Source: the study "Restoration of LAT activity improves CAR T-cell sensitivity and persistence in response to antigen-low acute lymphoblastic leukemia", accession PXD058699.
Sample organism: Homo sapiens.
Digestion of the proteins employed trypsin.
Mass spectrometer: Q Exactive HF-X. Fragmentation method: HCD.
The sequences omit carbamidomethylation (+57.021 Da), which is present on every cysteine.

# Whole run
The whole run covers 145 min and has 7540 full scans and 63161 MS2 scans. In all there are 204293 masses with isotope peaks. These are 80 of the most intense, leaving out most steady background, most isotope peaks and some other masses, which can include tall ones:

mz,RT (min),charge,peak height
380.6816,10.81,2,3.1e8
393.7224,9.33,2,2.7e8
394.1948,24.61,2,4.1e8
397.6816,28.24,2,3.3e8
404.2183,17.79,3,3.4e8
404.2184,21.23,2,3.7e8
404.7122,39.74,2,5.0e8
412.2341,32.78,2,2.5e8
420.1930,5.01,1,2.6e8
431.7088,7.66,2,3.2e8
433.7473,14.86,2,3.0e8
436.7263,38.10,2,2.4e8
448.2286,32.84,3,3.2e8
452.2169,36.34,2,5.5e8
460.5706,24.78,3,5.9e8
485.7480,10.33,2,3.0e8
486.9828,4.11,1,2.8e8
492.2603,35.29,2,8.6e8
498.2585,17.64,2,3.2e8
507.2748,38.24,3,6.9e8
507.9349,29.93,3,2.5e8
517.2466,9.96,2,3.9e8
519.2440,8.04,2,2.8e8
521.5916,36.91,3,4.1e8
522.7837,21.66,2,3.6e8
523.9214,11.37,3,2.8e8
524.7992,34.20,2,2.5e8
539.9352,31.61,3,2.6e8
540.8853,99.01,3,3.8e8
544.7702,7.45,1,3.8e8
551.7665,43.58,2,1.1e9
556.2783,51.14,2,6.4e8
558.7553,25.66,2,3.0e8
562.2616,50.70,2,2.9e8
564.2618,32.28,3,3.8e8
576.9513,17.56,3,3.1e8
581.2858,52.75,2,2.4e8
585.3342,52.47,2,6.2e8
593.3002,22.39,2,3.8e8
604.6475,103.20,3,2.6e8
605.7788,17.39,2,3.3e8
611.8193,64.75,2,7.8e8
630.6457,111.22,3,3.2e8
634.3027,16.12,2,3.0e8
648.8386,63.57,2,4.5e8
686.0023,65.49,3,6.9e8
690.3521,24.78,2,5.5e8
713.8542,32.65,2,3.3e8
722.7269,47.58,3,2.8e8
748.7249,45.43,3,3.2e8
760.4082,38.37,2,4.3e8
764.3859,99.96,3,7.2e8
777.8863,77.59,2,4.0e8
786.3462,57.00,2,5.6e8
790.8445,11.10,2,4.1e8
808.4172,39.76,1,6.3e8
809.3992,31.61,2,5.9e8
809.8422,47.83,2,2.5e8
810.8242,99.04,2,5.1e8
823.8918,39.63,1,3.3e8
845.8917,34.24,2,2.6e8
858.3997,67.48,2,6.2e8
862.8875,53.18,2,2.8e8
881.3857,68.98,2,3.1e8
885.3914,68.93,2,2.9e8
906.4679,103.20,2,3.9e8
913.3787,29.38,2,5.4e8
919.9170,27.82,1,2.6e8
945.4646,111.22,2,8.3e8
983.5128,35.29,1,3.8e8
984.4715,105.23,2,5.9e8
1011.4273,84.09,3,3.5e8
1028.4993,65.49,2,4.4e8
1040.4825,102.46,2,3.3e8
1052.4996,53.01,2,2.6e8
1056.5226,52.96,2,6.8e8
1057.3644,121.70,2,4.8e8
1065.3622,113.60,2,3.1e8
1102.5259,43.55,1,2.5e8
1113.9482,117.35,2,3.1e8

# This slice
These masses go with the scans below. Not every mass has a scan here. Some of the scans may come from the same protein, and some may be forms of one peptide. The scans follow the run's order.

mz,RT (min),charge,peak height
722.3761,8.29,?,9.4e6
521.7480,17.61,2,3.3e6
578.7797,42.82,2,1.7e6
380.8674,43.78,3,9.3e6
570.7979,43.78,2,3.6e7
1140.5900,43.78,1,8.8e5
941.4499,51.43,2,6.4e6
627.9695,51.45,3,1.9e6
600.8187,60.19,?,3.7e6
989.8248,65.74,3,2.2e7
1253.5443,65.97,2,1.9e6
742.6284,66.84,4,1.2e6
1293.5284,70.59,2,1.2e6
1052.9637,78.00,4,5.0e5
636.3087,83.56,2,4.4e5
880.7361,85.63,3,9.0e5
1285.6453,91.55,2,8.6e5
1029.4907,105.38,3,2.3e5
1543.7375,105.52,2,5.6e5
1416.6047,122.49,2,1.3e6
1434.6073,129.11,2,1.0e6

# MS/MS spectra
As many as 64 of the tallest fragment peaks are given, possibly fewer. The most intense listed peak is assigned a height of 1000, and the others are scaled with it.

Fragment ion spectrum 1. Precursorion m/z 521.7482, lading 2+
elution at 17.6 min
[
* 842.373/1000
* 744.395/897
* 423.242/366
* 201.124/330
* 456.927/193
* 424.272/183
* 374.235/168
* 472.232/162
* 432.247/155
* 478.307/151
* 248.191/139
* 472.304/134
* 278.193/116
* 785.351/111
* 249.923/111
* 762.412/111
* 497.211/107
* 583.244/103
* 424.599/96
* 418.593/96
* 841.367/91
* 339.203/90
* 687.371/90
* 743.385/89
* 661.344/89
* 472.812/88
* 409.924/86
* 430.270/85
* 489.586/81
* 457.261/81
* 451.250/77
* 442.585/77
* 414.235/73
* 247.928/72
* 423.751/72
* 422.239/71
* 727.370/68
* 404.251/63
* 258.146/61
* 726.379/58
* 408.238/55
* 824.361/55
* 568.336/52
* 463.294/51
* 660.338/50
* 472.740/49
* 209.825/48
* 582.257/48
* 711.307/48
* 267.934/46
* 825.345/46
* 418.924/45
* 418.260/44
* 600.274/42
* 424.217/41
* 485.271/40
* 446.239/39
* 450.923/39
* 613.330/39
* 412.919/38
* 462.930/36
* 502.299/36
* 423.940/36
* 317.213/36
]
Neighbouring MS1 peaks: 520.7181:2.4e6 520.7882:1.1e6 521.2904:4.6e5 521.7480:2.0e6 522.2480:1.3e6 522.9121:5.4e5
Potential peptides:
* SLGGQQGS[+79.9663]PK[+4.0251] - 99%
From: IQ motif and SEC7 domain-containing protein 1 (IQSEC1, Q6DN90)
Assigned peaks: 248.191 y2 | 600.274 y5 | 785.351 y7 | 842.373 y8 | 201.124 b2 | 258.146 b3 | 317.213 y3-H3PO4 | 374.235 y4-H3PO4 | 502.299 y5-H3PO4 | 582.257 y5-H2O | 583.244 y5-NH3 | 711.307 y6-NH3 | 687.371 y7-H3PO4 | 744.395 y8-H3PO4 | 824.361 y8-H2O | 825.345 y8-NH3

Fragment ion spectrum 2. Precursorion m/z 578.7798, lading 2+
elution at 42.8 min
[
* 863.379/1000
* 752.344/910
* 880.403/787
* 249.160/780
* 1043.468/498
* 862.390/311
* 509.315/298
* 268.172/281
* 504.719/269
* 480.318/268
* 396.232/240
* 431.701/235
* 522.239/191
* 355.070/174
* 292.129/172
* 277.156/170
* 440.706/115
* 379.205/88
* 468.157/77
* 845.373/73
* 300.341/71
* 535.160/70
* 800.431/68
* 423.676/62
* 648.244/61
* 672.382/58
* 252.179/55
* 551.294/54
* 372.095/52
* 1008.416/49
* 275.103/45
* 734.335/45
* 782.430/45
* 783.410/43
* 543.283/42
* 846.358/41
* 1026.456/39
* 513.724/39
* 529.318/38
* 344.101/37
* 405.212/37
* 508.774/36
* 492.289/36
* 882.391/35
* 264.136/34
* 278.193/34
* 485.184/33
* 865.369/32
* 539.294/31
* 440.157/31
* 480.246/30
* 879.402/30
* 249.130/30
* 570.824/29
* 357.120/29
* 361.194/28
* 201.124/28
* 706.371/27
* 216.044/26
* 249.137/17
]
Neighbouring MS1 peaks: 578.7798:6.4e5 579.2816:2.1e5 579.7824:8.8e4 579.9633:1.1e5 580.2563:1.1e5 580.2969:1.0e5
Potential peptides:
* IYQY[+79.9663]IQSR[+6.0201] - 99%
From: Dual specificity tyrosine-phosphorylation-regulated kinase 1A (DYRK1A, Q13627) (or a close relative)
Assigned peaks: 268.172 y2 | 396.232 y3 | 509.315 y4 | 752.344 y5 | 880.403 y6 | 440.706 y6++ | 1043.468 y7 | 522.239 y7++ | 277.156 b2 | 405.212 b3 | 648.244 b4 | 379.205 y3-NH3 | 492.289 y4-NH3 | 734.335 y5-H2O | 862.390 y6-H2O | 863.379 y6-NH3 | 431.701 y6-H2O++ | 513.724 y7-NH3++ | 249.160 a2 | 264.136 internal YQ-CO | 292.129 internal YQ | 344.101 internal QY[+79.9663]-CO | 357.120 internal Y[+79.9663]I | 372.095 internal QY[+79.9663] | 485.184 internal QY[+79.9663]I | 535.160 internal YQY[+79.9663] | 216.044 immonium Y(ph)

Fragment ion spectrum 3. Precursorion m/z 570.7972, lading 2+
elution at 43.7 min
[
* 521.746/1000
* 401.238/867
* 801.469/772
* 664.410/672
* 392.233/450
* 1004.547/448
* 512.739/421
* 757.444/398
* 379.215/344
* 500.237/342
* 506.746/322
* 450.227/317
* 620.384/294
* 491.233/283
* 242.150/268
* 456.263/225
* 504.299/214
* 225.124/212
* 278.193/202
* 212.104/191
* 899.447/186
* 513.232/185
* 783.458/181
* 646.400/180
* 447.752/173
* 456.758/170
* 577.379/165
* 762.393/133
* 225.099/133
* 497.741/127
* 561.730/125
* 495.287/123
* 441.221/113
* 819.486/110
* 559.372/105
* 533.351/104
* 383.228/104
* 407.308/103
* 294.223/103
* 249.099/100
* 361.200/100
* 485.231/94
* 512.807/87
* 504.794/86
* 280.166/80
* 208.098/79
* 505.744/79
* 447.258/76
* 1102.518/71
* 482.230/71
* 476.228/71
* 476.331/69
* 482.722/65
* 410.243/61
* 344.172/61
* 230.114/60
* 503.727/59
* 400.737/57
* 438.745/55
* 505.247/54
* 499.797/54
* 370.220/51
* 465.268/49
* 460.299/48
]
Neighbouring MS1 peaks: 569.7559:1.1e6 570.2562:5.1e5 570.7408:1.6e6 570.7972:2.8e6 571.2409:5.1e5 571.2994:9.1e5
Potential peptides:
* LQHSTS[+79.9663]ILR[+6.0201] - 85%
* LQHST[+79.9663]SILR[+6.0201] - 10%
Same sequence; the site is what is uncertain.
From: IQ motif and SEC7 domain-containing protein 1 (IQSEC1, Q6DN90)
Assigned peaks, assuming the first: 294.223 y2 | 407.308 y3 | 762.393 y6 | 899.447 y7 | 450.227 y7++ | 242.150 b2 | 476.331 y4-H3PO4 | 577.379 y5-H3PO4 | 664.410 y6-H3PO4 | 801.469 y7-H3PO4 | 401.238 y7-H3PO4++ | 441.221 y7-H2O++ | 465.268 y8-H3PO4++ | 505.247 y8-H2O++ | 505.744 y8-NH3++ | 225.124 b2-NH3 | 361.200 b3-H2O

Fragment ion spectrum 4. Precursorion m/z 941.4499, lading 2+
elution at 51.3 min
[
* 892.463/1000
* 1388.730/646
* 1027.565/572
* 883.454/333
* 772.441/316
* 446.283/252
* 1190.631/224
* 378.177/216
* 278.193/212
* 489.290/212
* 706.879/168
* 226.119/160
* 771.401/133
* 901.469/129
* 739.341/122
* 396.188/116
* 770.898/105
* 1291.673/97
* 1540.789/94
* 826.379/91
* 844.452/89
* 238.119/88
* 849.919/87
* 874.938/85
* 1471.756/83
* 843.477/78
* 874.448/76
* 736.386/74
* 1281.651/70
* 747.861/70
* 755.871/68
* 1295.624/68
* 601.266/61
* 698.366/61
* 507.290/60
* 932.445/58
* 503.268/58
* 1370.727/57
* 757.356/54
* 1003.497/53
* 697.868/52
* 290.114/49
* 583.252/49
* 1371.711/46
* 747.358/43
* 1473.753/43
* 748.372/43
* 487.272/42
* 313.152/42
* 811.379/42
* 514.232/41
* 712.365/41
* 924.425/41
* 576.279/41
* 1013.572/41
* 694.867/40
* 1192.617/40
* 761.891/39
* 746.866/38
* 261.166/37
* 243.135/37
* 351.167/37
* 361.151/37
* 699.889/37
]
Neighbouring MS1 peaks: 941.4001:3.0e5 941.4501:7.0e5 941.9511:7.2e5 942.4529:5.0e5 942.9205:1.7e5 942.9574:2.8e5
Potential peptides:
* GPAST[+79.9663]PTYSPAPTQPAPR[+6.0201] - 99%
From: Coiled-coil and C2 domain-containing protein 1A (CC2D1A, Q6P1N0)
Assigned peaks: 278.193 y2 | 446.283 y4 | 772.441 y7 | 843.477 y8 | 1027.565 y10 | 1190.631 y11 | 1291.673 y12 | 1388.730 y13 | 694.867 y13++ | 226.119 b3 | 313.152 b4 | 261.166 y2-NH3 | 1370.727 y13-H2O | 1371.711 y13-NH3 | 1471.756 y14-H3PO4 | 736.386 y14-H3PO4++ | 396.188 b5-H3PO4 | 757.356 b8-H3PO4 | 892.463 precursor-H3PO4++ | 932.445 precursor-H2O++

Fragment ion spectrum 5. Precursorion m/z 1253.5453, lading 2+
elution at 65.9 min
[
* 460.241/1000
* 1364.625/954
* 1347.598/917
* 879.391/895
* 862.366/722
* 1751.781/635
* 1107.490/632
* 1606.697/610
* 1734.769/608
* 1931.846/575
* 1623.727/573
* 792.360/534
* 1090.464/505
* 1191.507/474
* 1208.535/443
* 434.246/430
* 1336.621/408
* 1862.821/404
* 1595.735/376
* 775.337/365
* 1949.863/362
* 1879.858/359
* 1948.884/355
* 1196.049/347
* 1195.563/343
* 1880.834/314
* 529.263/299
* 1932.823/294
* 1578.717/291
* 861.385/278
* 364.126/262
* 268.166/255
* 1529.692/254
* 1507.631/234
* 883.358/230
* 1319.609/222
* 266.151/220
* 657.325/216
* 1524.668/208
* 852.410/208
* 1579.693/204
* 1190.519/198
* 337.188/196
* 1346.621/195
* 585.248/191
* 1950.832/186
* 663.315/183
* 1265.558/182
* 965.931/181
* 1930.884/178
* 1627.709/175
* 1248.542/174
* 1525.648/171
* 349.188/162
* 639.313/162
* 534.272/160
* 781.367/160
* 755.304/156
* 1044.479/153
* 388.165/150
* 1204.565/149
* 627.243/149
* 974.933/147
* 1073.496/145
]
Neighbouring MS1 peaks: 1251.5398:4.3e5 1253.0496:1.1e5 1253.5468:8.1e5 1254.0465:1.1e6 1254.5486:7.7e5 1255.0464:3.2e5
Potential peptides:
* QGADR[+6.0201]EESPMTGVCVQQS[+79.9663]PVASS - 99%
From: Dual specificity tyrosine-phosphorylation-regulated kinase 1A (DYRK1A, Q13627)
Assigned peaks: 460.241 y5 | 627.243 y6 | 755.304 y7 | 883.358 y8 | 1627.709 y15 | 534.272 b5 | 663.315 b6 | 792.360 b7 | 879.391 b8 | 1107.490 b10 | 1208.535 b11 | 1265.558 b12 | 1364.625 b13 | 1524.668 b14 | 1623.727 b15 | 1751.781 b16 | 1879.858 b17 | 529.263 y6-H3PO4 | 657.325 y7-H3PO4 | 1044.479 y10-H3PO4 | 1529.692 y15-H3PO4 | 775.337 b7-NH3 | 861.385 b8-H2O | 862.366 b8-NH3 | 1090.464 b10-NH3 | 1190.519 b11-H2O | 1191.507 b11-NH3 | 1248.542 b12-NH3 | 1346.621 b13-H2O | 1347.598 b13-NH3 | 1507.631 b14-NH3 | 1606.697 b15-NH3 | 1734.769 b16-NH3 | 1862.821 b17-NH3 | 1948.884 b18-H3PO4 | 974.933 b18-H3PO4++ | 1595.735 a15 | 1204.565 precursor-H3PO4++ | 268.166 internal PVA | 364.126 internal S[+79.9663]PV | 388.165 internal CVQ

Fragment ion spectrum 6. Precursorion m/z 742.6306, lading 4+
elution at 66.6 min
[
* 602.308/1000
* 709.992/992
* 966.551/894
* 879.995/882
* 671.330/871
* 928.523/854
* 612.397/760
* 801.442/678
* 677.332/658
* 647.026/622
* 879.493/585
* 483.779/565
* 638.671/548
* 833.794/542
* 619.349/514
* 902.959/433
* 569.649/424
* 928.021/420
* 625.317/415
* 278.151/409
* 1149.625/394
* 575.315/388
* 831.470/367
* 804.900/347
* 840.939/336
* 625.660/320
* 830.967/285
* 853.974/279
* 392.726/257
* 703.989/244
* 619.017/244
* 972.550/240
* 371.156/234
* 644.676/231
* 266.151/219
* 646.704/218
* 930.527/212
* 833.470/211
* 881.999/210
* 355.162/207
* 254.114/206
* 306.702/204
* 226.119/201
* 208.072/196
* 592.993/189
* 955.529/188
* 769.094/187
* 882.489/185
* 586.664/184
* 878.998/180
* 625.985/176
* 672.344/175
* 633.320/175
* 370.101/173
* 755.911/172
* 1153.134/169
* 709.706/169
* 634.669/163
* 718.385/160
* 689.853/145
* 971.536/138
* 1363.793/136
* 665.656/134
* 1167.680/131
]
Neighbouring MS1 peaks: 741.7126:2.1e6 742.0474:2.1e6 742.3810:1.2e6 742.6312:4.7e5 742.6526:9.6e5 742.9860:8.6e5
Potential peptides:
* ASET[+79.9663]PPPVAQPK[+4.0251]PEAPHPGLETTLQER[+6.0201] - 30%
* AS[+79.9663]ETPPPVAQPK[+4.0251]PEAPHPGLETTLQER[+6.0201] - 10%
Same sequence; the site is what is uncertain.
From: Coiled-coil and C2 domain-containing protein 1A (CC2D1A, Q6P1N0), if the peptide is right
Assigned peaks, assuming the first: 1149.625 y10 | 575.315 y10++ | 840.939 y15++ | 955.529 y17++ | 1153.134 y21++ | 769.094 y21+++ | 801.442 y22+++ | 833.794 y23+++ | 371.156 b4-H3PO4

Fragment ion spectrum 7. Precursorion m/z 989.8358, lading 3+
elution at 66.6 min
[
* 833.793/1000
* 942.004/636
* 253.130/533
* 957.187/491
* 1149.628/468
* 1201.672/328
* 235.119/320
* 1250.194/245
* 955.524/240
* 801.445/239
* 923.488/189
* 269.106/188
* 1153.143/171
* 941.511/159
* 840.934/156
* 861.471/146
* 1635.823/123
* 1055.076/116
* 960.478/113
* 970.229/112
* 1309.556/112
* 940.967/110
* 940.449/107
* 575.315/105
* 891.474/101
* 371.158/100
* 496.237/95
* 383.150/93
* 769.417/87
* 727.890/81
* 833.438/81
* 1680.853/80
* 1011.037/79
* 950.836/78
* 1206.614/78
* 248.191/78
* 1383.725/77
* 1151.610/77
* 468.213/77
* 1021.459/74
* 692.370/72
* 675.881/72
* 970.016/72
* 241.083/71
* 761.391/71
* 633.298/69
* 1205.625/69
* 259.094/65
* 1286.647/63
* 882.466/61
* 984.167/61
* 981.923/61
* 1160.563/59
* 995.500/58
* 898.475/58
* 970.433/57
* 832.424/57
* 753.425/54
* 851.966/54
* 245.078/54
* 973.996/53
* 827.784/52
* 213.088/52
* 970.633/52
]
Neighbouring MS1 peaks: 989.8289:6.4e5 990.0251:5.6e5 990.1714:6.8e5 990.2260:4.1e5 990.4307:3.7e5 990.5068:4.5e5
Potential peptides:
* ASET[+79.9663]PPPVAQPK[+4.0251]PEAPHPGLETTLQER[+6.0201] - 65%
* AS[+79.9663]ETPPPVAQPK[+4.0251]PEAPHPGLETTLQER[+6.0201] - 25%
Same sequence; the site is what is uncertain.
From: Coiled-coil and C2 domain-containing protein 1A (CC2D1A, Q6P1N0)
Assigned peaks, assuming the first: 753.425 y6 | 882.466 y7 | 1149.628 y10 | 575.315 y10++ | 1383.725 y12 | 692.370 y12++ | 727.890 y13++ | 1680.853 y15 | 840.934 y15++ | 955.524 y17++ | 1055.076 y19++ | 1153.143 y21++ | 1201.672 y22++ | 1250.194 y23++ | 898.475 y16-NH3++ | 1011.037 y18-NH3++ | 371.158 b4-H3PO4 | 468.213 b5-H3PO4 | 761.391 b8-H3PO4 | 832.424 b9-H3PO4 | 960.478 b10-H3PO4 | 957.187 precursor-H3PO4+++ | 984.167 precursor-NH3+++

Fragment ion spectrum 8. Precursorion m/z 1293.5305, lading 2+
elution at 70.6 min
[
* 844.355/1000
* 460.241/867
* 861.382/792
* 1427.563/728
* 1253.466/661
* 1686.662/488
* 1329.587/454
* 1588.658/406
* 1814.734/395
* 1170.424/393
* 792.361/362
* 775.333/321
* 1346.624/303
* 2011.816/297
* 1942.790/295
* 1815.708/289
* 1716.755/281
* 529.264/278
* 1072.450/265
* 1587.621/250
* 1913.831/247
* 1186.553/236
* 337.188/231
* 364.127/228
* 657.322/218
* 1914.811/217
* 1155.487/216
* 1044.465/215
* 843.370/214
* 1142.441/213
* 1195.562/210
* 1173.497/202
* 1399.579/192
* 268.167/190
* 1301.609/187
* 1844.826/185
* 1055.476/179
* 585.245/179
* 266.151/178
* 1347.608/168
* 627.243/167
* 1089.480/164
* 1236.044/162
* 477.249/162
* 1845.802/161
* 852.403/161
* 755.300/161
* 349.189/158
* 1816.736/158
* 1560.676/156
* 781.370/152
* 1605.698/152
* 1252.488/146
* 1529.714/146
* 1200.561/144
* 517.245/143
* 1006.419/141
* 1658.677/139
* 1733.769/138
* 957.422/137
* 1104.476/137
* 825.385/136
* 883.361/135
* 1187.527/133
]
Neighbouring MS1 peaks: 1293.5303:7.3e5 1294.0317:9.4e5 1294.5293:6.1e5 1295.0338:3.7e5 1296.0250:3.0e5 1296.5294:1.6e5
Compared with scan 5, this peptide measures about 79.97 Da heavier. Shared peaks include that scan's b7, y5, y6, y7 and y8.
Potential peptides:
* QGADR[+6.0201]EES[+79.9663]PMTGVCVQQS[+79.9663]PVASS - 85%
From: Dual specificity tyrosine-phosphorylation-regulated kinase 1A (DYRK1A, Q13627)
Assigned peaks: 460.241 y5 | 627.243 y6 | 755.300 y7 | 883.361 y8 | 1142.441 y10 | 1399.579 y13 | 792.361 b7 | 529.264 y6-H3PO4 | 657.322 y7-H3PO4 | 1044.465 y10-H3PO4 | 1200.561 y12-H3PO4 | 1301.609 y13-H3PO4 | 1529.714 y15-H3PO4 | 517.245 b5-NH3 | 775.333 b7-NH3 | 861.382 b8-H3PO4 | 1089.480 b10-H3PO4 | 1170.424 b10-NH3 | 1346.624 b13-H3PO4 | 1427.563 b13-NH3 | 1587.621 b14-NH3 | 1605.698 b15-H3PO4 | 1686.662 b15-NH3 | 1733.769 b16-H3PO4 | 1814.734 b16-NH3 | 1942.790 b17-NH3 | 268.167 internal PVA | 364.127 internal S[+79.9663]PV

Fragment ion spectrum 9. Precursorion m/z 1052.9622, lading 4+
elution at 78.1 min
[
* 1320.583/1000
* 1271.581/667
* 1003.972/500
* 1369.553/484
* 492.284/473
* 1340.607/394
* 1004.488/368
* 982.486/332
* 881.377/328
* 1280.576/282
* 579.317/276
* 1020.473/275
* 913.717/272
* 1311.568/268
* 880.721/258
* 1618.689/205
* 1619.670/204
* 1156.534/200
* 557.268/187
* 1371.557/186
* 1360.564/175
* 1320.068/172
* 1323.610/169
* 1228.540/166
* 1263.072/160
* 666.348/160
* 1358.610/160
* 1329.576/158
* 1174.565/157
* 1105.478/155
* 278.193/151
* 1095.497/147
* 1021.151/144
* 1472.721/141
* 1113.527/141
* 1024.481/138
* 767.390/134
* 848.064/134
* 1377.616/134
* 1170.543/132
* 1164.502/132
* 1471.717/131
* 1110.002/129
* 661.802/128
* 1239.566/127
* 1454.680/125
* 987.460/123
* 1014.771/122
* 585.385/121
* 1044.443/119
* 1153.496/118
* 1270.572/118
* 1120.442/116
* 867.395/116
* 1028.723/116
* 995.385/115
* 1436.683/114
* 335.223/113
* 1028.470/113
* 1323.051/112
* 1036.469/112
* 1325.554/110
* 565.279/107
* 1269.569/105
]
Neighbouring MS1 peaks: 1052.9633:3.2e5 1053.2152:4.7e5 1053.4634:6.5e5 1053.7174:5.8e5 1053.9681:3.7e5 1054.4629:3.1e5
Potential peptides: unknown

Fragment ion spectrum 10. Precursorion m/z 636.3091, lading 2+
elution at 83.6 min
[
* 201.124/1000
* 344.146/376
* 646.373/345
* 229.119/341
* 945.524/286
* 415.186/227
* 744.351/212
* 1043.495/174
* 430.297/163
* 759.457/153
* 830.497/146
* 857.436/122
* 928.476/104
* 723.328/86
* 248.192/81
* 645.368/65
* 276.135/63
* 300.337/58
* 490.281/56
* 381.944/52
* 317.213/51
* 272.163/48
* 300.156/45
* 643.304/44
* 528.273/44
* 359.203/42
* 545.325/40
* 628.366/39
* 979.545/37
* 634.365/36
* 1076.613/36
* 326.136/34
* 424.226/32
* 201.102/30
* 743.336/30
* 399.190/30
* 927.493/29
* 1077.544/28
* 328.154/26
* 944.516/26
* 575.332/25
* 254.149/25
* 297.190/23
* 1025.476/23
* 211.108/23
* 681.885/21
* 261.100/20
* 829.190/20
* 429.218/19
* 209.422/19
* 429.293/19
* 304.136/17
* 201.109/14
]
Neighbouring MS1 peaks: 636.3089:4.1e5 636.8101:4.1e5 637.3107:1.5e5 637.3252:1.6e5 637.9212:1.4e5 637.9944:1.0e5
Potential peptides:
* DLDAITDIS[+79.9663]PK[+4.0251] - 99%
From: Zinc finger protein with KRAB and SCAN domains 5 (ZKSCAN5, Q9Y2L8)
Assigned peaks: 248.192 y2 | 643.304 y5 | 429.218 y7++ | 928.476 y8 | 1043.495 y9 | 229.119 b2 | 344.146 b3 | 415.186 b4 | 528.273 b5 | 744.351 b7 | 857.436 b8 | 317.213 y3-H3PO4 | 430.297 y4-H3PO4 | 545.325 y5-H3PO4 | 646.373 y6-H3PO4 | 759.457 y7-H3PO4 | 830.497 y8-H3PO4 | 945.524 y9-H3PO4 | 1025.476 y9-H2O | 211.108 b2-H2O | 326.136 b3-H2O | 201.124 a2 | 300.156 internal LDA

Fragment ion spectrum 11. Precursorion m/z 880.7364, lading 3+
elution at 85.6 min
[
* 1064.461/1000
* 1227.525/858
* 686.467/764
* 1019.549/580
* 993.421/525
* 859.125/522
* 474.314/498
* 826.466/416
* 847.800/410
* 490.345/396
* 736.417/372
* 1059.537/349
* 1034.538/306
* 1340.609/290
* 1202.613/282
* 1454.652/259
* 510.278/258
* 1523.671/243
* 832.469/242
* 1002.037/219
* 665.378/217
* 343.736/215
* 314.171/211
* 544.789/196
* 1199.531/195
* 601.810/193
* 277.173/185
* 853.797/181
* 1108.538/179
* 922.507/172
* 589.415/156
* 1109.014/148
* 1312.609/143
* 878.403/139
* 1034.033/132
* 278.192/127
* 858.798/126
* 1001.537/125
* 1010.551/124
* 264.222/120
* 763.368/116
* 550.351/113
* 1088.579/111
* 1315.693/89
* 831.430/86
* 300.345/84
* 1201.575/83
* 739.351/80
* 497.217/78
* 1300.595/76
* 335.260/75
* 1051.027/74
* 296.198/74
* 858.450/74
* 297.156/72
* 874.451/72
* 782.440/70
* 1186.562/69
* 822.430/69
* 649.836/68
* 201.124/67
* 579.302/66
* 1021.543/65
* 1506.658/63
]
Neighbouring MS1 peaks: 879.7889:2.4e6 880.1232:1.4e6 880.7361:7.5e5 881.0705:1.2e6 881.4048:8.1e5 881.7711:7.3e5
Potential peptides:
* R[+6.0201]LEENDDDAYLNS[+79.9663]PWADNTALK[+4.0251] - 99%
From: Cilia- and flagella-associated protein 298 (CFAP298, P57076)
Assigned peaks: 264.222 y2 | 335.260 y3 | 550.351 y5 | 665.378 y6 | 736.417 y7 | 1019.549 y9 | 510.278 y9++ | 1300.595 y11 | 763.368 b6 | 878.403 b7 | 993.421 b8 | 497.217 b8++ | 1064.461 b9 | 1227.525 b10 | 1340.609 b11 | 1454.652 b12 | 1001.537 y9-H2O | 1088.579 y10-H3PO4 | 544.789 y10-H3PO4++ | 1202.613 y11-H3PO4 | 601.810 y11-H3PO4++ | 1315.693 y12-H3PO4 | 1523.671 b13-H3PO4 | 1199.531 a10 | 1312.609 a11

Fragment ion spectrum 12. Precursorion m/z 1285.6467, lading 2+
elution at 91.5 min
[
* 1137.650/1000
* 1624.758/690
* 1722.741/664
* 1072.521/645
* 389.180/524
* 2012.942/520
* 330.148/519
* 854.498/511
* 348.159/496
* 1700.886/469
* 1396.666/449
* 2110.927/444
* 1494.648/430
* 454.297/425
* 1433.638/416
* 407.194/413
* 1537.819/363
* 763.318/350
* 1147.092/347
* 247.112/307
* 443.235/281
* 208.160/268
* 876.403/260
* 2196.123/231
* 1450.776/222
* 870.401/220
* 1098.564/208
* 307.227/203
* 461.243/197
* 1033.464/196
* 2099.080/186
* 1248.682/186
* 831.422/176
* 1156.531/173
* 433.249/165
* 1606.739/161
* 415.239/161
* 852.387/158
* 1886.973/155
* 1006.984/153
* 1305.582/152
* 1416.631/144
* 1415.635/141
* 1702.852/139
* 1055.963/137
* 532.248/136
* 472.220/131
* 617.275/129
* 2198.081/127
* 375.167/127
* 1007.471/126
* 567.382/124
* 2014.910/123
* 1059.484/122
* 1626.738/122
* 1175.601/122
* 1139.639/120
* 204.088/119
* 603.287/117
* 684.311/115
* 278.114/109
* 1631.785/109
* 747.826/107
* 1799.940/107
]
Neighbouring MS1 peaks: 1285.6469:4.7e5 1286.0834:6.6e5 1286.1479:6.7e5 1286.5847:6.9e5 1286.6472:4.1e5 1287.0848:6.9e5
Potential peptides:
* YGGPPPDSVYSGQQPSVGTEIFVGK[+4.0251] - 99%
From: Heterogeneous nuclear ribonucleoprotein Q (SYNCRIP, O60506)
Assigned peaks: 208.160 y2 | 307.227 y3 | 454.297 y4 | 567.382 y5 | 854.498 y8 | 1137.650 y11 | 1450.776 y14 | 1537.819 y15 | 1700.886 y16 | 1799.940 y17 | 1886.973 y18 | 2099.080 y20 | 2196.123 y21 | 1098.564 y21++ | 1147.092 y22++ | 1175.601 y23++ | 278.114 b3 | 375.167 b4 | 472.220 b5 | 870.401 b9 | 1033.464 b10 | 1305.582 b13 | 1433.638 b14 | 1248.682 y12-NH3 | 852.387 b9-H2O | 1415.635 b14-H2O | 407.194 internal PPPD | 1416.631 b14-H2O iso1

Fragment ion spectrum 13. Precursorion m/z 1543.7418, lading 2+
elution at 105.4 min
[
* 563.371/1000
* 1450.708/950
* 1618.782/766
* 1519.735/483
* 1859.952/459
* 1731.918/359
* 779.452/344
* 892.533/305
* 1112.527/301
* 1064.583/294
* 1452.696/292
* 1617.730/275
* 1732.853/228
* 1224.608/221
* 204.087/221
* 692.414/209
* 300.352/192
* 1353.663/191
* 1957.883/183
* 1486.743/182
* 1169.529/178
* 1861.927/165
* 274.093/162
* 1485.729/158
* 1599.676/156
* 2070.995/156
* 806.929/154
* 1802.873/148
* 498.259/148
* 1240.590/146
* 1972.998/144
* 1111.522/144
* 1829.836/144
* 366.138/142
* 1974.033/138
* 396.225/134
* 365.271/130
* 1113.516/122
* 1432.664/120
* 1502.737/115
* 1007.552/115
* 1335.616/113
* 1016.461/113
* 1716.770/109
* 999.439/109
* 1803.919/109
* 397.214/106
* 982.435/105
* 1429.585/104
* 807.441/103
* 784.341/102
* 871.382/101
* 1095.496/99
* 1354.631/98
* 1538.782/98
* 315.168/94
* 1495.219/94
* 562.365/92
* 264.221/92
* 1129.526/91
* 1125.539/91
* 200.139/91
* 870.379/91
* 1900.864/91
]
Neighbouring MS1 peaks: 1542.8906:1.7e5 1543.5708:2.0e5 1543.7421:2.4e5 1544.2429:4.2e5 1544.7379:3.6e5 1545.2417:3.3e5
Potential peptides:
* QVSVTNDGSQLGALVS[+79.9663]PECGDLSEPTTLK[+4.0251] - 99%
From: IQ motif and SEC7 domain-containing protein 1 (IQSEC1, Q6DN90)
Assigned peaks: 264.221 y2 | 365.271 y3 | 563.371 y5 | 692.414 y6 | 779.452 y7 | 892.533 y8 | 1007.552 y9 | 1064.583 y10 | 1224.608 y11 | 1353.663 y12 | 1450.708 y13 | 1617.730 y14 | 1716.770 y15 | 1829.836 y16 | 1900.864 y17 | 1957.883 y18 | 2070.995 y19 | 315.168 b3 | 1016.461 b10 | 1335.616 y12-H2O | 1432.664 y13-H2O | 1519.735 y14-H3PO4 | 1599.676 y14-H2O | 1618.782 y15-H3PO4 | 1859.952 y18-H3PO4 | 1972.998 y19-H3PO4 | 396.225 b4-H2O | 397.214 b4-NH3 | 498.259 b5-NH3 | 784.341 b8-NH3 | 870.379 b9-H2O | 871.382 b9-NH3 | 999.439 b10-NH3 | 1111.522 b11-H2O | 1112.527 b11-NH3 | 1169.529 b12-NH3 | 1240.590 b13-NH3 | 1538.782 b16-H3PO4 | 200.139 a2

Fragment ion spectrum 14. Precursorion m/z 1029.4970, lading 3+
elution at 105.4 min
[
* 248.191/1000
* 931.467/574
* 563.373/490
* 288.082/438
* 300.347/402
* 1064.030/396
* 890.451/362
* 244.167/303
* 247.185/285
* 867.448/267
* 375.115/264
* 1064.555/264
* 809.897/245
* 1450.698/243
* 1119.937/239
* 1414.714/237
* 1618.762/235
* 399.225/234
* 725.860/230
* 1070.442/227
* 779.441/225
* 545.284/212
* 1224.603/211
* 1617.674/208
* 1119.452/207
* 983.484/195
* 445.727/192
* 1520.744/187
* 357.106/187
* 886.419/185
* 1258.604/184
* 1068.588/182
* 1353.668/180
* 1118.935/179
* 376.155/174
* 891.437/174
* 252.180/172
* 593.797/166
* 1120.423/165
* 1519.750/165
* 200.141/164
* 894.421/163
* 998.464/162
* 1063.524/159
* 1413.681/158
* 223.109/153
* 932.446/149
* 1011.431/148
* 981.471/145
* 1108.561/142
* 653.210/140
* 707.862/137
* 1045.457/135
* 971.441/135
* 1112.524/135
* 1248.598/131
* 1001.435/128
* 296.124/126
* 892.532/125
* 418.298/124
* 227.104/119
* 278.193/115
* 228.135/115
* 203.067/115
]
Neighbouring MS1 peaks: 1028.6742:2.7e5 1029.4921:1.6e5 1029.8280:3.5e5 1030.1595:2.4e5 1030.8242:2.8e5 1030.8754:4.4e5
The same neutral mass as scan 13, in a different charge state and at about the same time. Recurring here: that scan's y5, y7, y8, y11, y12 and y13.
Potential peptides:
* QVSVTNDGSQLGALVS[+79.9663]PECGDLSEPTTLK[+4.0251] - 80%
* QVS[+79.9663]VTNDGSQLGALVSPECGDLSEPTTLK[+4.0251] - 5%
Same sequence; the site is what is uncertain.
From: IQ motif and SEC7 domain-containing protein 1 (IQSEC1, Q6DN90)
Assigned peaks, assuming the first: 563.373 y5 | 779.441 y7 | 892.532 y8 | 1224.603 y11 | 1353.668 y12 | 1450.698 y13 | 725.860 y13++ | 1617.674 y14 | 228.135 b2 | 1519.750 y14-H3PO4 | 809.897 y15-H3PO4++ | 998.464 b10-H2O | 1112.524 b11-NH3 | 1618.762 b16-H2O | 200.141 a2 | 1520.744 y14-H3PO4 iso1

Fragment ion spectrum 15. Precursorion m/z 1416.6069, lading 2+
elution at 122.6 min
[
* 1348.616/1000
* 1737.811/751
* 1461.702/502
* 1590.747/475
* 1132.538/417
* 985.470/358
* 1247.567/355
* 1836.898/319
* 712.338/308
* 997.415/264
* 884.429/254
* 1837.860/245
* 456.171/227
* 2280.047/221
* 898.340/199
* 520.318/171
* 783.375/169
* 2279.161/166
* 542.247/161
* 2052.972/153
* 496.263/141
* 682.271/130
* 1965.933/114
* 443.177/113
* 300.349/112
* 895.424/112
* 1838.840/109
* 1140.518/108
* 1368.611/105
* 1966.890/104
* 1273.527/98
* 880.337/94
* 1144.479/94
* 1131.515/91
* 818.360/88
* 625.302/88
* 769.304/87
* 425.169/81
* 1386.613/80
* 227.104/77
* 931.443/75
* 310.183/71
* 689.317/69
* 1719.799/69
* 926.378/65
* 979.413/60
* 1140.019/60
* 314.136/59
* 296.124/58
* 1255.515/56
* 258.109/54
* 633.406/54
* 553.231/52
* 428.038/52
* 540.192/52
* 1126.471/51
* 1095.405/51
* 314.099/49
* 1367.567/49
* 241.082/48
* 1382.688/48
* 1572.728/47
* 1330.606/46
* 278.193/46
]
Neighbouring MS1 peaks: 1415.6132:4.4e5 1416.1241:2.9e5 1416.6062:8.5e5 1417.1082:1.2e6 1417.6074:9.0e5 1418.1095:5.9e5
Potential peptides:
* AADS[+79.9663]EPESEVFEITDFTTASEWER[+6.0201] - 99%
From: Rab3 GTPase-activating protein catalytic subunit (RAB3GAP1, Q15042)
Assigned peaks: 310.183 y2 | 496.263 y3 | 625.302 y4 | 712.338 y5 | 783.375 y6 | 884.429 y7 | 985.470 y8 | 1132.538 y9 | 1247.567 y10 | 1348.616 y11 | 1461.702 y12 | 1590.747 y13 | 1737.811 y14 | 1965.933 y16 | 2052.972 y17 | 258.109 b3 | 1330.606 y11-H2O | 1572.728 y13-H2O | 1719.799 y14-H2O | 1131.515 y19-NH3++ | 456.171 b5-H3PO4 | 553.231 b6-H3PO4 | 682.271 b7-H3PO4 | 769.304 b8-H3PO4 | 898.340 b9-H3PO4 | 997.415 b10-H3PO4 | 1144.479 b11-H3PO4 | 1273.527 b12-H3PO4 | 1386.613 b13-H3PO4 | 227.104 internal EP | 296.124 internal PES-H2O | 314.136 internal PES | 443.177 internal EPES | 542.247 internal PESEV | 689.317 internal PESEVF

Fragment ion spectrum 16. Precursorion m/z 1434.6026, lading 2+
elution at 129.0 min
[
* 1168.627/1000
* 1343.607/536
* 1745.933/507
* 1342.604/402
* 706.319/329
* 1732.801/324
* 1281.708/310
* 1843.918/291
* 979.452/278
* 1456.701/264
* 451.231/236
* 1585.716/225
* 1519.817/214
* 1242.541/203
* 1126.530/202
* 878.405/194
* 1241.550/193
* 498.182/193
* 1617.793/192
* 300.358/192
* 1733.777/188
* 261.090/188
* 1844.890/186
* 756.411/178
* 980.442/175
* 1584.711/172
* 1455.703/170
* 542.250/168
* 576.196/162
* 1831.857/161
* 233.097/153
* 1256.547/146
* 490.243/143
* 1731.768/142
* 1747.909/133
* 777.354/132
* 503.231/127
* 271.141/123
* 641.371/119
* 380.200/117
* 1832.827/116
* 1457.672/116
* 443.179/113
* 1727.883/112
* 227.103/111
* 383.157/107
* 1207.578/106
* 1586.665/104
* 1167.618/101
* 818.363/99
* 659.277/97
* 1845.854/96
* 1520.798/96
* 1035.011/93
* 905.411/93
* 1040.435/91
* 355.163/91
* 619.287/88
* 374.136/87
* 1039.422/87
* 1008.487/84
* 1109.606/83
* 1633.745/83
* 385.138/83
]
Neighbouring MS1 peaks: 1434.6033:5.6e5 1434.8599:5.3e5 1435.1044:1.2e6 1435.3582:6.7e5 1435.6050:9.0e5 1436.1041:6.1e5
Potential peptides:
* [+42.0106]-AADS[+79.9663]EPESEVFEITDFTTASEWER - 75%
* [+42.0106]-AADSEPES[+79.9663]EVFEITDFTTASEWER - 25%
Same sequence; the site is what is uncertain.
From: Rab3 GTPase-activating protein catalytic subunit (RAB3GAP1, Q15042)
Assigned peaks, assuming the first: 490.243 y3 | 619.287 y4 | 706.319 y5 | 777.354 y6 | 878.405 y7 | 979.452 y8 | 1126.530 y9 | 1241.550 y10 | 1342.604 y11 | 1455.703 y12 | 1584.711 y13 | 1731.768 y14 | 980.442 y16++ | 498.182 b5-H3PO4 | 1039.422 b10-H3PO4 | 443.179 internal EPES | 542.250 internal PESEV | 1343.607 y11 iso1 | 1456.701 y12 iso1 | 1585.716 y13 iso1

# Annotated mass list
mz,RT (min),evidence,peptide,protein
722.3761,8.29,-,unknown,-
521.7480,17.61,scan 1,SLGGQQGS[+79.9663]PK[+4.0251],IQSEC1
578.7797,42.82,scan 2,IYQY[+79.9663]IQSR[+6.0201],DYRK1A (or a close relative)
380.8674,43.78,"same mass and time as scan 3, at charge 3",LQHSTS[+79.9663]ILR[+6.0201] (site uncertain),IQSEC1
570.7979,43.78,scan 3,LQHSTS[+79.9663]ILR[+6.0201] (site uncertain),IQSEC1
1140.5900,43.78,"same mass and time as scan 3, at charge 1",LQHSTS[+79.9663]ILR[+6.0201] (site uncertain),IQSEC1
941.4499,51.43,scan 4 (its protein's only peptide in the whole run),GPAST[+79.9663]PTYSPAPTQPAPR[+6.0201],CC2D1A (rests on one peptide)
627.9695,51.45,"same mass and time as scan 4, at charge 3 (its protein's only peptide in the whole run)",GPAST[+79.9663]PTYSPAPTQPAPR[+6.0201],CC2D1A (rests on one peptide)
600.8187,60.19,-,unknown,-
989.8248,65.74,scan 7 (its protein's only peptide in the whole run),ASET[+79.9663]PPPVAQPK[+4.0251]PEAPHPGLETTLQER[+6.0201] (site uncertain),CC2D1A (rests on one peptide)
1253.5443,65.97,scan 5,QGADR[+6.0201]EESPMTGVCVQQS[+79.9663]PVASS,DYRK1A
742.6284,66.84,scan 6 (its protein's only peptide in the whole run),ASET[+79.9663]PPPVAQPK[+4.0251]PEAPHPGLETTLQER[+6.0201] (only a guess),"CC2D1A, if the peptide is right (rests on one peptide)"
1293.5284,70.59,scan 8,QGADR[+6.0201]EES[+79.9663]PMTGVCVQQS[+79.9663]PVASS,DYRK1A
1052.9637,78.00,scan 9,unknown,-
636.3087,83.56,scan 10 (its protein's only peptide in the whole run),DLDAITDIS[+79.9663]PK[+4.0251],ZKSCAN5 (rests on one peptide)
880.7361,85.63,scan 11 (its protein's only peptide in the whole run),R[+6.0201]LEENDDDAYLNS[+79.9663]PWADNTALK[+4.0251],CFAP298 (rests on one peptide)
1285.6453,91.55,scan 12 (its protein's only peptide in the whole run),YGGPPPDSVYSGQQPSVGTEIFVGK[+4.0251],SYNCRIP (rests on one peptide)
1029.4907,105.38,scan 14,QVSVTNDGSQLGALVS[+79.9663]PECGDLSEPTTLK[+4.0251] (site uncertain),IQSEC1
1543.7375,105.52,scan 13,QVSVTNDGSQLGALVS[+79.9663]PECGDLSEPTTLK[+4.0251],IQSEC1
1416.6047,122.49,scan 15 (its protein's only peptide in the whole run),AADS[+79.9663]EPESEVFEITDFTTASEWER[+6.0201],RAB3GAP1 (rests on one peptide)
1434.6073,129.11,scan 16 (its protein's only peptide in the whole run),[+42.0106]-AADS[+79.9663]EPESEVFEITDFTTASEWER (site uncertain),RAB3GAP1 (rests on one peptide)

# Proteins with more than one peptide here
- Scans 1, 3, 13 and 14: 3 peptides of IQ motif and SEC7 domain-containing protein 1 (IQSEC1, Q6DN90). These scans cover residues 84-92, 196-224 and 410-419 of its 963 residues.
- Scans 2, 5 and 8: 2 peptides of Dual specificity tyrosine-phosphorylation-regulated kinase 1A (DYRK1A, Q13627). These scans cover residues 318-325 and 741-763 of its 763 residues. 1 of the peptides could also come from a close relative.
- Scans 4 and 7: 2 peptides of Coiled-coil and C2 domain-containing protein 1A (CC2D1A, Q6P1N0). These scans cover residues 117-143 and 200-217 of its 951 residues. Scan 6 may belong here too.